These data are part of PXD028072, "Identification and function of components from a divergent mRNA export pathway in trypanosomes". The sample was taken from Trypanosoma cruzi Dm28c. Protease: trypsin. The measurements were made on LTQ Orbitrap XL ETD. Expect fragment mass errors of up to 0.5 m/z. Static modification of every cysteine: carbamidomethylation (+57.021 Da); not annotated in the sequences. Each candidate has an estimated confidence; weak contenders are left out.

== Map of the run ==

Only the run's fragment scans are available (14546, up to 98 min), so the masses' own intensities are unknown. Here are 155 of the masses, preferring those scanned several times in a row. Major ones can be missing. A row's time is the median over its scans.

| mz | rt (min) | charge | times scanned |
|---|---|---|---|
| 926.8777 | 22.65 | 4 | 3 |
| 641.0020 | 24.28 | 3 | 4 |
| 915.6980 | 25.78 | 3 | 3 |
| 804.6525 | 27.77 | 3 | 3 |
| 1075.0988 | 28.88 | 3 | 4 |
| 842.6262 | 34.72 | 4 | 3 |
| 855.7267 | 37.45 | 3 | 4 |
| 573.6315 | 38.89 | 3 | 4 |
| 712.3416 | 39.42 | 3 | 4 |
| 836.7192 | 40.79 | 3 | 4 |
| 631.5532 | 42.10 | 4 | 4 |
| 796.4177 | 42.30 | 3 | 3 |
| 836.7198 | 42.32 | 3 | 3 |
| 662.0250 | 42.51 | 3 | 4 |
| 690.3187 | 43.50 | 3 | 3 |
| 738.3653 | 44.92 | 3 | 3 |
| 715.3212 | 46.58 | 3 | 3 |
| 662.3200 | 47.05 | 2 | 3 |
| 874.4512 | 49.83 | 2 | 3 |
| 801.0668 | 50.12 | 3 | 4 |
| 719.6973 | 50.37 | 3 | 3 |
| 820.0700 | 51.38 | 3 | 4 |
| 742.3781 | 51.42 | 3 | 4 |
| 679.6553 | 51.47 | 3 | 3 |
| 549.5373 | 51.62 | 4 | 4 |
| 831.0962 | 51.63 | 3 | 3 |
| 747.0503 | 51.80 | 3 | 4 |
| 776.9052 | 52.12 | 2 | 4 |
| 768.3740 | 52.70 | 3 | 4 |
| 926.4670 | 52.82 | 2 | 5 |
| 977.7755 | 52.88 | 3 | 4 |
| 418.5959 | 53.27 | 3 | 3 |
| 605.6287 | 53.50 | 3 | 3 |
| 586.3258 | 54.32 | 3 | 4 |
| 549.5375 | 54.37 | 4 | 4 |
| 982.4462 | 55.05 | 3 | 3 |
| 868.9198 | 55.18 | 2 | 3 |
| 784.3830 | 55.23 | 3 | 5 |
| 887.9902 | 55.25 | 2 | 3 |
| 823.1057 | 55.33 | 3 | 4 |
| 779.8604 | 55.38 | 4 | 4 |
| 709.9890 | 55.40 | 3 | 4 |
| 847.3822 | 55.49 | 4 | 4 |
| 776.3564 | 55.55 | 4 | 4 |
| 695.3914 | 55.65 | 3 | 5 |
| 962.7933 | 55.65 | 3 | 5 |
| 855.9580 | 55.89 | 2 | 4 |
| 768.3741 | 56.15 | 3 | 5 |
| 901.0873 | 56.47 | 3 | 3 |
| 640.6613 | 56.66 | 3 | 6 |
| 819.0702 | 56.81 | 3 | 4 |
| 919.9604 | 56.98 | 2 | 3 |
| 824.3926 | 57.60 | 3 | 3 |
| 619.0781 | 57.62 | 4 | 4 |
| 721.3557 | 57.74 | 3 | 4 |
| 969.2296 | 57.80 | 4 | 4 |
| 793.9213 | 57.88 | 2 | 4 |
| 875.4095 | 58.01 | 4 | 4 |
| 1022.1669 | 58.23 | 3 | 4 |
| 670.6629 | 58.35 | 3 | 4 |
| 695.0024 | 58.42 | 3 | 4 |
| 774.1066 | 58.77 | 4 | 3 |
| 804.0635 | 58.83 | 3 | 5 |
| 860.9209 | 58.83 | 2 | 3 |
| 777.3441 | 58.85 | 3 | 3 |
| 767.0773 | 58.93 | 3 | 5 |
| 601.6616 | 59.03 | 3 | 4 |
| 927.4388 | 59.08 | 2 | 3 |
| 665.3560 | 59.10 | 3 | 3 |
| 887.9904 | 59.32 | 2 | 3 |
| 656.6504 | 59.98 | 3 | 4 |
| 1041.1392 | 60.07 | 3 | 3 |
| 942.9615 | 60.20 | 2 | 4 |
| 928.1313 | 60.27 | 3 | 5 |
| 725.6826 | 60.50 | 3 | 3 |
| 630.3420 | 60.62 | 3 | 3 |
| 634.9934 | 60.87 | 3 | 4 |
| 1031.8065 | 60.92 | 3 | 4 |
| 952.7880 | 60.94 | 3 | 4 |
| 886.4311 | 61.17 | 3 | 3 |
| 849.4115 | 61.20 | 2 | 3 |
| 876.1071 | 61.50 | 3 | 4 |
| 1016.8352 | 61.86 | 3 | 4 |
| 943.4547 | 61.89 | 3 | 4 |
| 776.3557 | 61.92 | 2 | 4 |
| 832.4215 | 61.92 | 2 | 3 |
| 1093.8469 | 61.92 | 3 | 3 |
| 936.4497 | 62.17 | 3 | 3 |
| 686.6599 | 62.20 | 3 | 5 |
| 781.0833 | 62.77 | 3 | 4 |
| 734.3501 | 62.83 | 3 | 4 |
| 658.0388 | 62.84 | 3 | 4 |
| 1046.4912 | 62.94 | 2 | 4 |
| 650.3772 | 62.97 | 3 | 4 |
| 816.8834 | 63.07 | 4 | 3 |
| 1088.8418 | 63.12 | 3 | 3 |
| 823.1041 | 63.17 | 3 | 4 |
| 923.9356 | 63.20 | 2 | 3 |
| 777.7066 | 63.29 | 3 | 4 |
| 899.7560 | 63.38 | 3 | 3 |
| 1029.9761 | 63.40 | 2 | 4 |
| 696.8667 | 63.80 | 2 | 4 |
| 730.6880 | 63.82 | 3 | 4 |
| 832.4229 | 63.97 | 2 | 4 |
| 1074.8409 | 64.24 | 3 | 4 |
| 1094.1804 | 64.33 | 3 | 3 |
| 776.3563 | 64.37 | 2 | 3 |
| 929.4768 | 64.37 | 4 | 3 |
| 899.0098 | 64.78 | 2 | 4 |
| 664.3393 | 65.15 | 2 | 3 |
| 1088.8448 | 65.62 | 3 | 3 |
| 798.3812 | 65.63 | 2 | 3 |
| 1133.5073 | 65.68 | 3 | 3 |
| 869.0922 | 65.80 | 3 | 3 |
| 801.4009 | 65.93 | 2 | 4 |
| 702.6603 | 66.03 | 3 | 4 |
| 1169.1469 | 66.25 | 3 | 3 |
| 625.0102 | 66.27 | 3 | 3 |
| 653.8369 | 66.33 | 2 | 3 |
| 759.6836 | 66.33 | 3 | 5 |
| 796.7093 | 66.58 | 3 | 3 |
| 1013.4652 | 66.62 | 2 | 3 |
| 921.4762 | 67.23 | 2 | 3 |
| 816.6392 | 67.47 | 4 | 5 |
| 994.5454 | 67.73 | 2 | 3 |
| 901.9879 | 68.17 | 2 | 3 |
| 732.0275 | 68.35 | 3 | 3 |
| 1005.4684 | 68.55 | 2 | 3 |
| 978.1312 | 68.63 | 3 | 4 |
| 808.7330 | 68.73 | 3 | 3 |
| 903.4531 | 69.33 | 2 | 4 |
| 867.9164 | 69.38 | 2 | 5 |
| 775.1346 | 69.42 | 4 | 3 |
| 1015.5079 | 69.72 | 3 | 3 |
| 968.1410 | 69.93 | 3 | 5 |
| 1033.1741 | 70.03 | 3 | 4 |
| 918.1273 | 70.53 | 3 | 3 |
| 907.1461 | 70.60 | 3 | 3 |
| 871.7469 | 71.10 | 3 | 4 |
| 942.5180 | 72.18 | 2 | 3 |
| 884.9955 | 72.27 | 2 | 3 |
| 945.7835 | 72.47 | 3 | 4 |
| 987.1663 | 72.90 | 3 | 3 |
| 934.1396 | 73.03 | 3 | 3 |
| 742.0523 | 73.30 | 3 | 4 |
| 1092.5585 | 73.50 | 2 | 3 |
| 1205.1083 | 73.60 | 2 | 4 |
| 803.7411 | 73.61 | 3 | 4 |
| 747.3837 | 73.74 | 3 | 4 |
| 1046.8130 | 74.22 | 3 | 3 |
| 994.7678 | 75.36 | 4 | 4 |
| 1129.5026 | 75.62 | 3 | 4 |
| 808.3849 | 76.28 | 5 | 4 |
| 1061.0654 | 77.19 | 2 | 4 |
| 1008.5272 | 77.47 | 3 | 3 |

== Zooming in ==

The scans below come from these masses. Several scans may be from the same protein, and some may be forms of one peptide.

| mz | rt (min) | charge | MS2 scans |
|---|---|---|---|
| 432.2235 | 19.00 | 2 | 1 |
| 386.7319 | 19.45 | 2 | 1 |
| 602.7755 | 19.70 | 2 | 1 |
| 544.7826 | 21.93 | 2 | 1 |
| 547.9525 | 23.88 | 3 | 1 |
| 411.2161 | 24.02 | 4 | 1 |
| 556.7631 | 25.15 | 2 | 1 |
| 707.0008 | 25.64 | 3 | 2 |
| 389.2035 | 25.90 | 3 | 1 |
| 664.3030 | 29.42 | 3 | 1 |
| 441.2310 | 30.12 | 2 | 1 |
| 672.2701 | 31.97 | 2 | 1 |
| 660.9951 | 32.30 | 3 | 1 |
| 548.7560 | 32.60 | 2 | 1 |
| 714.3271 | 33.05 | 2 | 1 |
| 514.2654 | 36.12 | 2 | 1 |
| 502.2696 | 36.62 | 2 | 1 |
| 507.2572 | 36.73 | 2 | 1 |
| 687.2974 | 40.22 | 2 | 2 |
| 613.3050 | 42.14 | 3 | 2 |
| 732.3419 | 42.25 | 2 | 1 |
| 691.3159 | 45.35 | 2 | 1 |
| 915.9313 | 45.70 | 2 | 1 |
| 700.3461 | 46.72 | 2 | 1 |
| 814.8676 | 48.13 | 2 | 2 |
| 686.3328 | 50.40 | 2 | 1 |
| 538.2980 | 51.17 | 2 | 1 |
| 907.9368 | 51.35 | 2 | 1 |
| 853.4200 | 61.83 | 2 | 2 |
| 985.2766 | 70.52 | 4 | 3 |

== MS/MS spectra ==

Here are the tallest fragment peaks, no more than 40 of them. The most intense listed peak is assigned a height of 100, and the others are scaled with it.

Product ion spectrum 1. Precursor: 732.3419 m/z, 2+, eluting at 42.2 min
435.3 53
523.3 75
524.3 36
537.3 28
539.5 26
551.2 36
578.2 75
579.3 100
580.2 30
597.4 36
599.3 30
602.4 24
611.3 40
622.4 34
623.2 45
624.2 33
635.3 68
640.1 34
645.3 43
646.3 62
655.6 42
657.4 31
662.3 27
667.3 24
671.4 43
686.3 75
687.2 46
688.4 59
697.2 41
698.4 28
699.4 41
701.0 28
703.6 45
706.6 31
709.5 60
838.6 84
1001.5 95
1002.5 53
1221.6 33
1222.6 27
Fragment ions: 523.3 y4; 602.4 y10-18(2+); 611.3 y10(2+); 622.4 y5; 709.5 y6; 838.6 y7; 1001.5 y8; 1002.5 y8+i; 1221.6 y10; 1222.6 y10+i
Sequence: LEGYYESVYNAR (99%)

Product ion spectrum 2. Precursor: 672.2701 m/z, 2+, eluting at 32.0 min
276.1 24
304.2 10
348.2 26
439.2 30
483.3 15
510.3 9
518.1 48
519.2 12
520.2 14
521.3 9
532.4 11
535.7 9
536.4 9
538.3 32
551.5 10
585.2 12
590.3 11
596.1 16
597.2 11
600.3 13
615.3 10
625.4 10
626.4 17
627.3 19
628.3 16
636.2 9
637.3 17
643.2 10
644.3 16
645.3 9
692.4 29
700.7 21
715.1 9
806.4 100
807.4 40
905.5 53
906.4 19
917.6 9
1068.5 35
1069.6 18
Fragment ions: 276.1 b2; 304.2 y2; 439.2 b3; 510.3 a4; 520.2 b4-18; 532.4 y4; 538.3 b4; 692.4 y5; 806.4 y6; 807.4 y6+i; 905.5 y7; 906.4 y7+i; 1068.5 y8; 1069.6 y8+i
Sequence: DCYVNCEVER (99%)

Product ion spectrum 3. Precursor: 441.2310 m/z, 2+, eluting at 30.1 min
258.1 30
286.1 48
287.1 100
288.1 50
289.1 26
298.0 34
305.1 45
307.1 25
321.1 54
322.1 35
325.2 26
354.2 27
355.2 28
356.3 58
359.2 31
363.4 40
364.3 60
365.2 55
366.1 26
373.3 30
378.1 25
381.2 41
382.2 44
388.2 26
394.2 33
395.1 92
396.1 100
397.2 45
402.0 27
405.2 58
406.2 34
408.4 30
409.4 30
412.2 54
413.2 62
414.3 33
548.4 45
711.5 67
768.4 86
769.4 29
Fragment ions: 258.1 y2-17; 356.3 y5(2+); 388.2 y3; 548.4 y4; 711.5 y5; 768.4 y6; 769.4 y6+i
Sequence: LGYCIQK (90%)

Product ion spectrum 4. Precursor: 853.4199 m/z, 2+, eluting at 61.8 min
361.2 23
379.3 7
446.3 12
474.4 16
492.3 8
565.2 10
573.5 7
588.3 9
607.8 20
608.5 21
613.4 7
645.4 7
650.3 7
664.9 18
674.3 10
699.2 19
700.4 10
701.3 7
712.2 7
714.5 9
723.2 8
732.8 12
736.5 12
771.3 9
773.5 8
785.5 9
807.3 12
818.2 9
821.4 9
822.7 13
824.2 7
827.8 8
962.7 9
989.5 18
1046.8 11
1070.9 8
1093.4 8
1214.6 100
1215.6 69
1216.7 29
Fragment ions: 361.2 b3-18; 379.3 b3; 474.4 b4-18; 492.3 b4; 607.8 y11(2+); 613.4 y5; 699.2 b6-18; 714.5 y6; 785.5 y7; 989.5 y9; 1093.4 b10; 1214.6 y11; 1215.6 y11+i
Sequence: YNTLPQGFATGFFSR (90%)

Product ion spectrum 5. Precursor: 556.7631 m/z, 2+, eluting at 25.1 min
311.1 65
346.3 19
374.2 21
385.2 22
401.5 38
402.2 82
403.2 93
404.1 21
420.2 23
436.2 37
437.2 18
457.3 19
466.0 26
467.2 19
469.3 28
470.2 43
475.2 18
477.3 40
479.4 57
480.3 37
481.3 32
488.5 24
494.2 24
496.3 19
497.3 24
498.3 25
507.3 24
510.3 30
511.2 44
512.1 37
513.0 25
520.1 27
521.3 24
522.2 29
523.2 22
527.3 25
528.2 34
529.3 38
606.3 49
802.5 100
Fragment ions: 311.1 b3; 466.0 y8(2+); 477.3 y4; 507.3 b5; 606.3 y5; 802.5 y7
Sequence: [-17.0265]-QAQPVENESK (90%)

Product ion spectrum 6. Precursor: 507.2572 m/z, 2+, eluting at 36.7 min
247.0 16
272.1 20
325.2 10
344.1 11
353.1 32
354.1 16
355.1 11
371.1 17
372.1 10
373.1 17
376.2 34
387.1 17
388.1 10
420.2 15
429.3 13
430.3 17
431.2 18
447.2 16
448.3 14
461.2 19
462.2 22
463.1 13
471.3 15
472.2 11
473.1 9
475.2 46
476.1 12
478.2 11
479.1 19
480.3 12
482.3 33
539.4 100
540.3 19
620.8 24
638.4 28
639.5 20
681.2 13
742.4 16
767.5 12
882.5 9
Fragment ions: 247.0 b2; 272.1 y2; 376.2 b3; 447.2 a4; 475.2 b4; 476.1 b4+i; 482.3 y4; 539.4 y5; 540.3 y5+i; 638.4 y6; 742.4 b7; 767.5 y7; 882.5 y8
Sequence: MDEVGPIPR (95%)

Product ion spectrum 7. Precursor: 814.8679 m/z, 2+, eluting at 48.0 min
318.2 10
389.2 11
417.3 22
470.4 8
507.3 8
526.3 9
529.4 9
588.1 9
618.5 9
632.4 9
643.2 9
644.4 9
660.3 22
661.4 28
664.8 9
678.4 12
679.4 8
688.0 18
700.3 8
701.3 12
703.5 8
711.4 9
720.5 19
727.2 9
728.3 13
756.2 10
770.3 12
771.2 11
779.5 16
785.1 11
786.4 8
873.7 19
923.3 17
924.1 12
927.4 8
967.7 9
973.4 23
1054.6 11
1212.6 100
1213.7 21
Fragment ions: 318.2 b2; 389.2 a3; 417.3 b3; 720.5 y13(2+); 927.4 y8; 1212.6 y11; 1213.7 y11+i
Sequence: [+42.0106]-M[+15.9949]QVPSTSDCVATFK (90%)

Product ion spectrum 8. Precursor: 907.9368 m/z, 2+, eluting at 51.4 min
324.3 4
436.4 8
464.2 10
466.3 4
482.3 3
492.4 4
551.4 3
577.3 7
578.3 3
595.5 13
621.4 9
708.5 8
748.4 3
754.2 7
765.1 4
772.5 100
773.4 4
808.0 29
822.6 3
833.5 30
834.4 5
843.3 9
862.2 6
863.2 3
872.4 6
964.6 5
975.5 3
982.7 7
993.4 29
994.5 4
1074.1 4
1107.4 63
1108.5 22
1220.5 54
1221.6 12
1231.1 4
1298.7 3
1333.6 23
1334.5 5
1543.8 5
Fragment ions: 464.2 b5-18; 482.3 b5; 492.4 y4; 577.3 b6-18; 578.3 b6-18+i; 595.5 b6; 621.4 y5; 708.5 b7; 772.5 y13(2+); 808.0 y14(2+); 822.6 b8; 833.5 y7; 834.4 y7+i; 843.3 y15(2+); 964.6 b9-18; 975.5 y8-18; 982.7 b9; 993.4 y8; 994.5 y8+i; 1107.4 y9; 1108.5 y9+i; 1220.5 y10; 1221.6 y10+i; 1333.6 y11; 1334.5 y11+i; 1543.8 y13
Sequence: EAAPIIINCPDEMDVK (99%)

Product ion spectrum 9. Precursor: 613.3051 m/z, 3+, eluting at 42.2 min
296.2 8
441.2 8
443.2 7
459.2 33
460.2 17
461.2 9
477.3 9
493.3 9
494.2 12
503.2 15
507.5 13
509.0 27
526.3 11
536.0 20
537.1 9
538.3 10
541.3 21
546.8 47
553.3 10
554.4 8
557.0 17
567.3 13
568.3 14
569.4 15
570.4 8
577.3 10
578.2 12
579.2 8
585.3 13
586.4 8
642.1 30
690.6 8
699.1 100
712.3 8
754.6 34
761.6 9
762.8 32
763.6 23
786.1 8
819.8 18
Fragment ions: none made
Sequence: no reliable match

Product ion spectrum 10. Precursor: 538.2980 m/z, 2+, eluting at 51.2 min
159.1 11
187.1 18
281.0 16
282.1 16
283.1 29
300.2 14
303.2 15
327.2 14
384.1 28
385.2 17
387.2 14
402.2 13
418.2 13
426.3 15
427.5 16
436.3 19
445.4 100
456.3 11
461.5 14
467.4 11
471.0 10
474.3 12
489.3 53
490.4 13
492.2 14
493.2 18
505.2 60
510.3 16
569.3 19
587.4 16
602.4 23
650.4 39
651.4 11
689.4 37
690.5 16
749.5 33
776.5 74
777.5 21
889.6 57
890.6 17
Fragment ions: 187.1 b2; 300.2 b3; 303.2 y2; 387.2 b4; 445.4 y7(2+); 456.3 b5-18; 474.3 b5; 489.3 y3; 490.4 y3+i; 569.3 b6-18; 587.4 b6; 602.4 y4; 689.4 y5; 690.5 y5+i; 776.5 y6; 777.5 y6+i; 889.6 y7; 890.6 y7+i
Sequence: SVISSLWQR (99%)

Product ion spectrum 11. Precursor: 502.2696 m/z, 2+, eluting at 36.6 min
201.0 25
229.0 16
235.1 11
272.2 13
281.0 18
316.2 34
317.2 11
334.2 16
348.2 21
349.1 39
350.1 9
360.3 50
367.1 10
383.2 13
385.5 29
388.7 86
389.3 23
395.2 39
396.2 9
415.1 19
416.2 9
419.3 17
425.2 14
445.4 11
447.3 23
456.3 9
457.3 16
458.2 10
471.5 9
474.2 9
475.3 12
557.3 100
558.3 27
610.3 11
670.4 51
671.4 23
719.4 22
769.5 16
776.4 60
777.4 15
Fragment ions: 235.1 b2; 272.2 y2; 316.2 b3-18; 334.2 b3; 385.5 y7(2+); 419.3 a4; 447.3 b4; 557.3 y5; 558.3 y5+i; 670.4 y6; 671.4 y6+i; 769.5 y7
Sequence: FSVLGNNPR (99%)

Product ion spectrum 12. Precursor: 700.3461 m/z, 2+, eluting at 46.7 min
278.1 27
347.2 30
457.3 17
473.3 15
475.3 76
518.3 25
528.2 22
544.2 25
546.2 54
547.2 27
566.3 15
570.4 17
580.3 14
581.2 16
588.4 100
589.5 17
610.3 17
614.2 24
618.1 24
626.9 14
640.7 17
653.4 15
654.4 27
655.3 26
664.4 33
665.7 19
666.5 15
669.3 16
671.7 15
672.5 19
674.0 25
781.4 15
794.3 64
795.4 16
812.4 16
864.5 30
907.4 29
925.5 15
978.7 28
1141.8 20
Fragment ions: 347.2 y3; 457.3 y4-18; 475.3 y4; 518.3 b4-18; 588.4 y5; 589.5 y5+i; 794.3 b6-18; 795.4 b6-18+i; 812.4 b6; 864.5 y7; 907.4 b7-18; 925.5 b7; 978.7 y8; 1141.8 y9
Sequence: EEYNYLLQTAR (99%)

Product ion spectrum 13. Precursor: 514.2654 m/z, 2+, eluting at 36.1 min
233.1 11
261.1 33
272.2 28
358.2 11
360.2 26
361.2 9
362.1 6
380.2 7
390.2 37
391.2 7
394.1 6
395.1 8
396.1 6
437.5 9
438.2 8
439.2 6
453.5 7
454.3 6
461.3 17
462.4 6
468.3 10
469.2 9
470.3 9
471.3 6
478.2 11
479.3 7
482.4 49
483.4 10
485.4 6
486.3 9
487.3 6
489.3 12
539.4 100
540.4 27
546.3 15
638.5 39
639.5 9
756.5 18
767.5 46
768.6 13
Fragment ions: 233.1 a2; 261.1 b2; 272.2 y2; 390.2 b3; 391.2 b3+i; 461.3 a4; 482.4 y4; 483.4 y4+i; 489.3 b4; 539.4 y5; 540.4 y5+i; 546.3 b5; 638.5 y6; 639.5 y6+i; 756.5 b7; 767.5 y7; 768.6 y7+i
Sequence: MEEVGPIPR (99%)

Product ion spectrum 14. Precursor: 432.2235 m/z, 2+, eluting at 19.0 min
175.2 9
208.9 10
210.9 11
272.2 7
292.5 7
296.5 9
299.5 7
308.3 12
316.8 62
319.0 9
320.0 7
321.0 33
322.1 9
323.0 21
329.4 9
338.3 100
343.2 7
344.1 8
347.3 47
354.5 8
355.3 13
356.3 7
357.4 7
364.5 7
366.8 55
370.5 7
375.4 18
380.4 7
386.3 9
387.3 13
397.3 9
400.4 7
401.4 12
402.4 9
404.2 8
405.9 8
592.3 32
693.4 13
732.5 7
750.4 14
Fragment ions: 175.2 y1; 272.2 b3; 338.3 y6-18(2+); 347.3 y6(2+); 357.4 y3-18; 366.8 y7-18(2+); 375.4 y3; 404.2 a4; 592.3 y5; 693.4 y6; 732.5 y7-18; 750.4 y7
Sequence: LGTCGTVR (80%); or another sequence or form (20%)

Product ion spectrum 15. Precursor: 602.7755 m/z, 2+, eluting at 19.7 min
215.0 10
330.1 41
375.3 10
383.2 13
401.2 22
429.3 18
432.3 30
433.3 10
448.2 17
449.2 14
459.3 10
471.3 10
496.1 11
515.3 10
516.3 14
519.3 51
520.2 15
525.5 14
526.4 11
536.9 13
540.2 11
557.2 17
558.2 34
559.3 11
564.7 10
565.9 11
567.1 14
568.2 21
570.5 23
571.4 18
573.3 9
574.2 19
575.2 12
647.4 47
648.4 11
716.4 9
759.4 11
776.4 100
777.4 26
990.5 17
Fragment ions: 215.0 b2; 330.1 b3; 375.3 y3; 401.2 a4; 429.3 b4; 432.3 y4; 433.3 y4+i; 519.3 y5; 520.2 y5+i; 540.2 b5-18; 558.2 b5; 559.3 b5+i; 647.4 y6; 648.4 y6+i; 776.4 y7; 777.4 y7+i; 990.5 y9
Sequence: VDDVEQSGAER (99%)

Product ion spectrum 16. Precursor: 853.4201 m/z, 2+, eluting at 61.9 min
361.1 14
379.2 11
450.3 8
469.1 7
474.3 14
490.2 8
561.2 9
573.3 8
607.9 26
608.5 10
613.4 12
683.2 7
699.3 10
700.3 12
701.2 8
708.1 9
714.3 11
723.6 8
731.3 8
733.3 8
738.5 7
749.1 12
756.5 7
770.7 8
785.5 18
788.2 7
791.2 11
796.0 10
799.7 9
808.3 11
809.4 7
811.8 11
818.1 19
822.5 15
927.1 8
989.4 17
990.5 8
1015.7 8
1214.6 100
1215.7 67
The same precursor as scan 4 and at about the same time. Recurring here: scan 4's b3, y5, y6, y7, y9, y11 and y11(2+).
Fragment ions: 361.1 b3-18; 379.2 b3; 474.3 b4-18; 561.2 a5; 607.9 y11(2+); 613.4 y5; 699.3 b6-18; 700.3 b6-17; 714.3 y6; 756.5 b7-18; 785.5 y7; 989.4 y9; 990.5 y9+i; 1214.6 y11; 1215.7 y11+i
Sequence: YNTLPQGFATGFFSR (90%)

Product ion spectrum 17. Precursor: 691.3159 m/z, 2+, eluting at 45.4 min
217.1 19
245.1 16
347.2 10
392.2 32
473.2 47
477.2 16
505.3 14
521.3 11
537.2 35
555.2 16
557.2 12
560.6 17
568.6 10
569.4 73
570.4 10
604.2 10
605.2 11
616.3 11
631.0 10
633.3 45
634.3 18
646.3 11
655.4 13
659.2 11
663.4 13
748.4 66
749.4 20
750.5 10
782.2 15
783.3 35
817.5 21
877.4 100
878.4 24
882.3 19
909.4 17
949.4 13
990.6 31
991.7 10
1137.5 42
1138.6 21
Fragment ions: 217.1 a2; 245.1 b2; 392.2 b3; 473.2 y4; 477.2 a4; 505.3 b4; 569.4 y9(2+); 616.3 b5-18 or y5-17; 633.3 y5; 748.4 y6; 877.4 y7; 878.4 y7+i; 909.4 b7; 990.6 y8; 991.7 y8+i; 1137.5 y9; 1138.6 y9+i
Sequence: MIFIEDCPNSR (99%)

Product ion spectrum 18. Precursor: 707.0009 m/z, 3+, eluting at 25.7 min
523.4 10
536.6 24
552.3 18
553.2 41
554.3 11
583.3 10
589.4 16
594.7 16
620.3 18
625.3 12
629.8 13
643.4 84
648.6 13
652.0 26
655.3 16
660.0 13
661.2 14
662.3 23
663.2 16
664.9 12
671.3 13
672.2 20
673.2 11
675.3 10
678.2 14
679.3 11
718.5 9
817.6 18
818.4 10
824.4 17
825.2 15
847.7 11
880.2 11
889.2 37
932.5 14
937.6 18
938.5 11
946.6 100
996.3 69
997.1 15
Fragment ions: 589.4 y6; 594.7 b10(2+); 652.0 b11(2+); 660.0 y12(2+); 718.5 y7; 817.6 y8; 818.4 y8+i; 824.4 y15(2+); 889.2 y16(2+); 932.5 y9; 937.6 b17(2+) or y17-18(2+); 946.6 y17(2+); 996.3 y18(2+)
Sequence: KVDESLERDDDVEQSGAAR (99%)

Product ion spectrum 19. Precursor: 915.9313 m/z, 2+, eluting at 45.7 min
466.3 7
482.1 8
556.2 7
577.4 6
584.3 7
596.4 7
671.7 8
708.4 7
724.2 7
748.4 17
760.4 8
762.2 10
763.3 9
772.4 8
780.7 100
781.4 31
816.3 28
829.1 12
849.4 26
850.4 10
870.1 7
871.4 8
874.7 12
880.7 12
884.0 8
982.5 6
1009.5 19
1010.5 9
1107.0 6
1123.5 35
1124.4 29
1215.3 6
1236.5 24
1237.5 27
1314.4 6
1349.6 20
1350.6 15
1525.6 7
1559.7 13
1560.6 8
Relative to scan 8, this peptide measures about 15.99 Da heavier. The peaks in common include scan 8's b5, b7 and b9. Moved by the same mass: that scan's y7 to 849.4, y8 to 1009.5, y9 to 1123.5, y10 to 1236.5, y11 to 1349.6.
Fragment ions: 482.1 b5; 577.4 b6-18; 708.4 b7; 780.7 y13(2+); 816.3 y14(2+); 849.4 y7; 850.4 y7+i; 982.5 b9; 1009.5 y8; 1010.5 y8+i; 1123.5 y9; 1124.4 y9+i; 1236.5 y10; 1349.6 y11; 1350.6 y11+i; 1559.7 y13; 1560.6 y13+i
Sequence: EAAPIIINCPDEM[+15.9949]DVK (90%)

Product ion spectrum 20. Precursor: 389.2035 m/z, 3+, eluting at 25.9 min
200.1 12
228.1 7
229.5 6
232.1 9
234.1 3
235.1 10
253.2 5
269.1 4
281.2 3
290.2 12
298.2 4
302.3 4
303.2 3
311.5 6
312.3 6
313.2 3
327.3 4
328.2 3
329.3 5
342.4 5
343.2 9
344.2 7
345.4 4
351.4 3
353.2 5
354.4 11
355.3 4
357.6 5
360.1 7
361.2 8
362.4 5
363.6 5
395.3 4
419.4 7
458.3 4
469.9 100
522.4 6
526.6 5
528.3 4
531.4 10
Fragment ions: 200.1 a2; 228.1 b2; 232.1 y2; 329.3 b3; 343.2 y3-18; 361.2 y3; 469.9 y8(2+)
Sequence: NLTELHPEGR (99%)

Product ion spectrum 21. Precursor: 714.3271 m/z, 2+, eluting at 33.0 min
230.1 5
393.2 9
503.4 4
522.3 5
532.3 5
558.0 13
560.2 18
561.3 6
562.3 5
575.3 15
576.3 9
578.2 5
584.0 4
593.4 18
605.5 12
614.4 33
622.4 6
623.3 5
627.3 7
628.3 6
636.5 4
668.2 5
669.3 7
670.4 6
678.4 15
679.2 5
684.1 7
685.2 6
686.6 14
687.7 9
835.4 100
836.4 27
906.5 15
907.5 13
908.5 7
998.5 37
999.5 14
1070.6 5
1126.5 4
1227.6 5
Fragment ions: 393.2 y3; 522.3 y4; 575.3 b5-18; 593.4 b5; 605.5 y10-18(2+); 614.4 y10(2+); 835.4 y7; 836.4 y7+i; 906.5 b8; 998.5 y8; 999.5 y8+i; 1126.5 y9; 1227.6 y10
Sequence: TVTQYPTDEMSR (99%)

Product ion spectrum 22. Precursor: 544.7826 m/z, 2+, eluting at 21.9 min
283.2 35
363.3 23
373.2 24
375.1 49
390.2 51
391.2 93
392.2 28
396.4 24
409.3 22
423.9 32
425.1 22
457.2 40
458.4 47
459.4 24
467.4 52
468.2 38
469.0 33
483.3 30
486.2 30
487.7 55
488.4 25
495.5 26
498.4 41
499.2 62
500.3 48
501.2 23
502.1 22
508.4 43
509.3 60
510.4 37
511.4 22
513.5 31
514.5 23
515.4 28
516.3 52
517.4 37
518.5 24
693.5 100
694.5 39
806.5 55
Fragment ions: 283.2 b3; 390.2 y4; 396.4 b4; 483.3 b5; 693.5 y7; 694.5 y7+i; 806.5 y8
Sequence: NPALSESTAAK (99%)

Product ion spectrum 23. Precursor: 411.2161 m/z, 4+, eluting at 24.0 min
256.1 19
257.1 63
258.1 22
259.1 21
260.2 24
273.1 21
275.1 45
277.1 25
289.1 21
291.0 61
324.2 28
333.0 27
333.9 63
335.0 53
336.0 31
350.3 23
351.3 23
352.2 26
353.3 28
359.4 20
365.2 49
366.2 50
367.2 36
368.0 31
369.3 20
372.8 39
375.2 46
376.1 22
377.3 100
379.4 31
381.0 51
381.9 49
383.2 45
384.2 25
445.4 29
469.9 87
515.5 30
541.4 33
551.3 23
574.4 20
Fragment ions: 256.1 b2; 333.0 y3; 377.3 y7(2+); 445.4 b8(2+); 469.9 y9(2+); 551.3 y10(2+)
Sequence: RVEVGYNAPVSHSAR (85%); or another sequence or form (15%)

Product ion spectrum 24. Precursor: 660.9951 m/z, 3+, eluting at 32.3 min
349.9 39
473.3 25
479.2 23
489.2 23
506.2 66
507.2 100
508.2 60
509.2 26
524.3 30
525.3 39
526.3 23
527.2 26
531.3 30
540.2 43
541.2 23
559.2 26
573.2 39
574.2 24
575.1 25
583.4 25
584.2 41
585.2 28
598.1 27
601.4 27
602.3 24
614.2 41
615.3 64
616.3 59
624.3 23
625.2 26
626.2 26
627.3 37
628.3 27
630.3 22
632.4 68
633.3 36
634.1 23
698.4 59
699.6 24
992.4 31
Fragment ions: 349.9 y6(2+); 473.3 y4; 540.2 b9(2+); 583.4 y5-18; 584.2 b10(2+); 601.4 y5; 698.4 y6; 699.6 y6+i
Sequence: LGSLKEQYCSDPQAQVR via the M+2 peak (75%); or another sequence or form (25%)

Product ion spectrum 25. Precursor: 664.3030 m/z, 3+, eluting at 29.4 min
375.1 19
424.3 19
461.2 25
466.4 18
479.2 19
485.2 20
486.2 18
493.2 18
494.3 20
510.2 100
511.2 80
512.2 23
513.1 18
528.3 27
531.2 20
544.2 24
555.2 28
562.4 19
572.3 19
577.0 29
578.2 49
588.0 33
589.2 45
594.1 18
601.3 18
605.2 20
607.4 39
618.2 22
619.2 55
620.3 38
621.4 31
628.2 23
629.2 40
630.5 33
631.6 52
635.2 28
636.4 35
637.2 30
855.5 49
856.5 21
Fragment ions: 461.2 y5; 544.2 b5; 588.0 b10(2+); 589.2 y6; 628.2 b11-18(2+)
Sequence: VDESLERDDDVEQSGAAR (90%)

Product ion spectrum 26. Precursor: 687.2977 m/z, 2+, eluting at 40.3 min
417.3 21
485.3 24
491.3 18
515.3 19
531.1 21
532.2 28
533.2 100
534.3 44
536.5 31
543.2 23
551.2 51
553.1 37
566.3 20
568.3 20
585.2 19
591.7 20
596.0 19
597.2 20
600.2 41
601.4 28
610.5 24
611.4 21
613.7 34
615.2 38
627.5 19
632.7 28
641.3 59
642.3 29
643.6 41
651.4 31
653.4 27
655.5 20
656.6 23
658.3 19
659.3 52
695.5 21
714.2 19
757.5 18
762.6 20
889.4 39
Fragment ions: 417.3 y4-18; 485.3 b5; 695.5 b7; 889.4 y8
Sequence: AVENAPLPM[+15.9949]GDDE (60%); or another sequence or form (40%)

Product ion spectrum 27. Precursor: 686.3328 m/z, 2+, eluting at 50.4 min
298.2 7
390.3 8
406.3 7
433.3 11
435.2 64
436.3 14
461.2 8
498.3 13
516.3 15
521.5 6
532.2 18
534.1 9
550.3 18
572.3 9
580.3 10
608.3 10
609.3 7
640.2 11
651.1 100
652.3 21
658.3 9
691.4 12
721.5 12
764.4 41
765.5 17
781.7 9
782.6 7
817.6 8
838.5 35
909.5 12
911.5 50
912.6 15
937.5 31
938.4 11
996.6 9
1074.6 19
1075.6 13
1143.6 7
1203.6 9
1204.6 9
Fragment ions: 298.2 b3; 433.3 a4; 435.2 y3; 436.3 y3+i; 461.2 b4; 532.2 y4-18; 550.3 y4; 580.3 a5; 608.3 b5; 651.1 y5 or y10(2+); 721.5 b6; 764.4 y6; 765.5 y6+i; 909.5 a8; 911.5 y7; 912.6 y7+i; 937.5 b8; 938.4 b8+i; 1074.6 y8; 1075.6 y8+i; 1203.6 y9; 1204.6 y9+i
Sequence: APEYFITDPYR (99%)

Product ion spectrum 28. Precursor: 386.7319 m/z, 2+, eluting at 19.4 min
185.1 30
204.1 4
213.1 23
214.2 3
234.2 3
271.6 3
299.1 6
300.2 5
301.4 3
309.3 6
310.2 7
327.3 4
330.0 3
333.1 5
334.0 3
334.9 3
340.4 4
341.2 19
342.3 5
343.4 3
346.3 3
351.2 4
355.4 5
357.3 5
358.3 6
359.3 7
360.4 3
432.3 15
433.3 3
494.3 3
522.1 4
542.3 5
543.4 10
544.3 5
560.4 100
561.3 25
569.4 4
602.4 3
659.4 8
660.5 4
Fragment ions: 185.1 a2; 204.1 y2; 213.1 b2; 341.2 b3; 432.3 y4; 433.3 y4+i; 542.3 y5-18; 543.4 y5-17; 544.3 y5-17+i; 560.4 y5; 561.3 y5+i; 569.4 b5; 659.4 y6; 660.5 y6+i
Sequence: IVQVEGK (99%)

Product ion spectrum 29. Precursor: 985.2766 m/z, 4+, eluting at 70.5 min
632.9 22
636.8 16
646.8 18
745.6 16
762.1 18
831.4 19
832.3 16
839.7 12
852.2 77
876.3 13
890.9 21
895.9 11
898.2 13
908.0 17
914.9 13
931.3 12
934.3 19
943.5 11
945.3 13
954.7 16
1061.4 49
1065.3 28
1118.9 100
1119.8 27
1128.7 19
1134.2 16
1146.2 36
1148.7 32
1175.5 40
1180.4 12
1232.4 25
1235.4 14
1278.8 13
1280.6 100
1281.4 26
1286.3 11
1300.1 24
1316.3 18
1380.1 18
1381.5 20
Fragment ions: 745.6 y6; 852.2 b16(2+); 1061.4 y19(2+); 1118.9 y20(2+); 1128.7 b21(2+); 1175.5 y21(2+); 1280.6 y23(2+); 1380.1 y25(2+)
Sequence: KLANDPNLTLVEAPLLDPNVQPLSAEQLQALQEEAR (60%); or another sequence or form (40%)

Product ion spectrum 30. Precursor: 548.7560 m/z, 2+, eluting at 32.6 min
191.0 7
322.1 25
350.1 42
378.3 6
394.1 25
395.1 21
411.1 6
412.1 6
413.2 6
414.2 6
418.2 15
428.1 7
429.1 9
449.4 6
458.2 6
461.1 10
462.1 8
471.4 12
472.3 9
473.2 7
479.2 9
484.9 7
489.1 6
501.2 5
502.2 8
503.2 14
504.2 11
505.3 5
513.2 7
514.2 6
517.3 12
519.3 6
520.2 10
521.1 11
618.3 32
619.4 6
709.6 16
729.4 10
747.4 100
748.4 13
Fragment ions: 322.1 a2; 350.1 b2; 418.2 y3; 461.1 b3-18; 479.2 b3; 517.3 y4; 618.3 y5; 619.4 y5+i; 729.4 y6-18; 747.4 y6; 748.4 y6+i
Sequence: YWETVNER (99%)

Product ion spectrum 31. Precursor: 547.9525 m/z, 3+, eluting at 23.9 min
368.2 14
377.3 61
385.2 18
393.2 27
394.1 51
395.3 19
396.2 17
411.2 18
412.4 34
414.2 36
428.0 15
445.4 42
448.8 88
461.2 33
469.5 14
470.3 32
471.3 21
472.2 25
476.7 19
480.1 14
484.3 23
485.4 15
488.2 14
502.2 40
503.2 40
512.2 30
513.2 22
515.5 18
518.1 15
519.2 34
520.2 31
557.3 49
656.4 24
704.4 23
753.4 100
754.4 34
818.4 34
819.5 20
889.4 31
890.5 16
Fragment ions: 377.3 y7(2+); 385.2 b3; 445.4 b8(2+); 470.3 y4; 484.3 b4; 557.3 y5; 656.4 y6; 704.4 b6; 753.4 y7; 754.4 y7+i; 818.4 b7; 819.5 b7+i; 889.4 b8; 890.5 b8+i
Sequence: RVEVGYNAPVSHSAR (99%)

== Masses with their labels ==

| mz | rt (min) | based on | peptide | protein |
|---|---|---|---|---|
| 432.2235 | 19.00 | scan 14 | LGTCGTVR (uncertain) | T-complex protein 1 subunit epsilon (V5DHJ5), if the peptide is right |
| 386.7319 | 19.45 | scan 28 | IVQVEGK | T-complex protein 1 subunit epsilon (V5DHJ5) |
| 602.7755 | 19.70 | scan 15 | VDDVEQSGAER | a variant or close relative of Putative retrotransposon hot spot (RHS) protein (A0A2V2UHC3) |
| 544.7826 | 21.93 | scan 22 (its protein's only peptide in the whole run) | NPALSESTAAK | Short-chain dehydrogenase (V5BJC7) (rests on one peptide) |
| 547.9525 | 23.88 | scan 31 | RVEVGYNAPVSHSAR | Putative retrotransposon hot spot (RHS) protein (A0A2V2UHC3) |
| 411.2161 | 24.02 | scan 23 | RVEVGYNAPVSHSAR | Putative retrotransposon hot spot (RHS) protein (A0A2V2UHC3) |
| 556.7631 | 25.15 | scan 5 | [-17.0265]-QAQPVENESK | Ribonucleoprotein p18 (V5BGM9) |
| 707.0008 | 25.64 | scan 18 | KVDESLERDDDVEQSGAAR | Putative retrotransposon hot spot (RHS) protein (A0A2V2UHC3) |
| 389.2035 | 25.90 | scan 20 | NLTELHPEGR | Putative retrotransposon hot spot (RHS) protein (A0A2V2UHC3) |
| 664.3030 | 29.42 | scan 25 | VDESLERDDDVEQSGAAR | Putative retrotransposon hot spot (RHS) protein (A0A2V2UHC3) |
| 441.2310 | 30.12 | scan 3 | LGYCIQK | Ribonucleoprotein p18 (V5BGM9) |
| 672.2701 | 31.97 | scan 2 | DCYVNCEVER | Putative retrotransposon hot spot (RHS) protein (A0A2V2UHC3) |
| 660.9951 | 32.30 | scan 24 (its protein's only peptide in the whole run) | LGSLKEQYCSDPQAQVR via the M+2 peak (uncertain) | Uncharacterized protein (V5C1B4), if the peptide is right (rests on one peptide) |
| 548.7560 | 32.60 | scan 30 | YWETVNER | Putative retrotransposon hot spot (RHS) protein (A0A2V2UHC3) |
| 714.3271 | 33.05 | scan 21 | TVTQYPTDEMSR | a variant or close relative of Putative retrotransposon hot spot (RHS) protein (A0A2V2UHC3) |
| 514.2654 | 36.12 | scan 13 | MEEVGPIPR | a variant or close relative of Putative retrotransposon hot spot (RHS) protein (A0A2V2UHC3) |
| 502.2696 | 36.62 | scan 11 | FSVLGNNPR | Putative retrotransposon hot spot (RHS) protein (A0A2V2UHC3) |
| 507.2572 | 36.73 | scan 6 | MDEVGPIPR | Putative retrotransposon hot spot (RHS) protein (A0A2V2UHC3) |
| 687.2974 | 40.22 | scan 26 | AVENAPLPM[+15.9949]GDDE (uncertain) | GTP-binding nuclear protein (A0A2V2WJU9), if the peptide is right |
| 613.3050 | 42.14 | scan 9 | not assigned | - |
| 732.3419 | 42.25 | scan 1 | LEGYYESVYNAR | Putative retrotransposon hot spot (RHS) protein (A0A2V2UHC3) |
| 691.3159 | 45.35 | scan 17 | MIFIEDCPNSR | T-complex protein 1 subunit epsilon (V5DHJ5) |
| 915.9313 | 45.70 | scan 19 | EAAPIIINCPDEM[+15.9949]DVK | Putative retrotransposon hot spot (RHS) protein (A0A2V2UHC3) |
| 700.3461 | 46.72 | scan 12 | EEYNYLLQTAR | T-complex protein 1 subunit epsilon (V5DHJ5) |
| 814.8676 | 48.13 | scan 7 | [+42.0106]-M[+15.9949]QVPSTSDCVATFK | GTP-binding nuclear protein (A0A2V2WJU9) |
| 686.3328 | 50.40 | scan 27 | APEYFITDPYR | p27 protein (V5AL49) |
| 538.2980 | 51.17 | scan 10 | SVISSLWQR | Putative retrotransposon hot spot (RHS) protein (A0A2V2UHC3) |
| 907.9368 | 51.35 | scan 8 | EAAPIIINCPDEMDVK | Putative retrotransposon hot spot (RHS) protein (A0A2V2UHC3) |
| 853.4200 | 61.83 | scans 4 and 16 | YNTLPQGFATGFFSR | p27 protein (V5AL49) |
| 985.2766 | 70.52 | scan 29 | KLANDPNLTLVEAPLLDPNVQPLSAEQLQALQEEAR (uncertain) | GTP-binding nuclear protein (A0A2V2WJU9), if the peptide is right |

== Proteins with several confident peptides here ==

- Scans 1, 2, 6, 8, 10, 11, 13, 15, 18, 19, 20, 21, 23, 25, 30 and 31: 14 peptides of Putative retrotransposon hot spot (RHS) protein (C4B63_483g4, A0A2V2UHC3) or of its close relatives.
- Scans 3 and 5: 2 peptides of Ribonucleoprotein p18 (TCDM_06471, V5BGM9). These scans cover residues 251-260 and 299-305 of its 352 residues.
- Scans 4, 16 and 27: 2 peptides of p27 protein (TCDM_11018, V5AL49). These scans cover residues 76-90 and 181-191 of its 256 residues.
- Scans 12, 17 and 28: 3 peptides of T-complex protein 1 subunit epsilon (TCDM_04420, V5DHJ5). These scans cover residues 156-166, 367-377 and 475-481 of its 538 residues. Scan 14 may belong here too.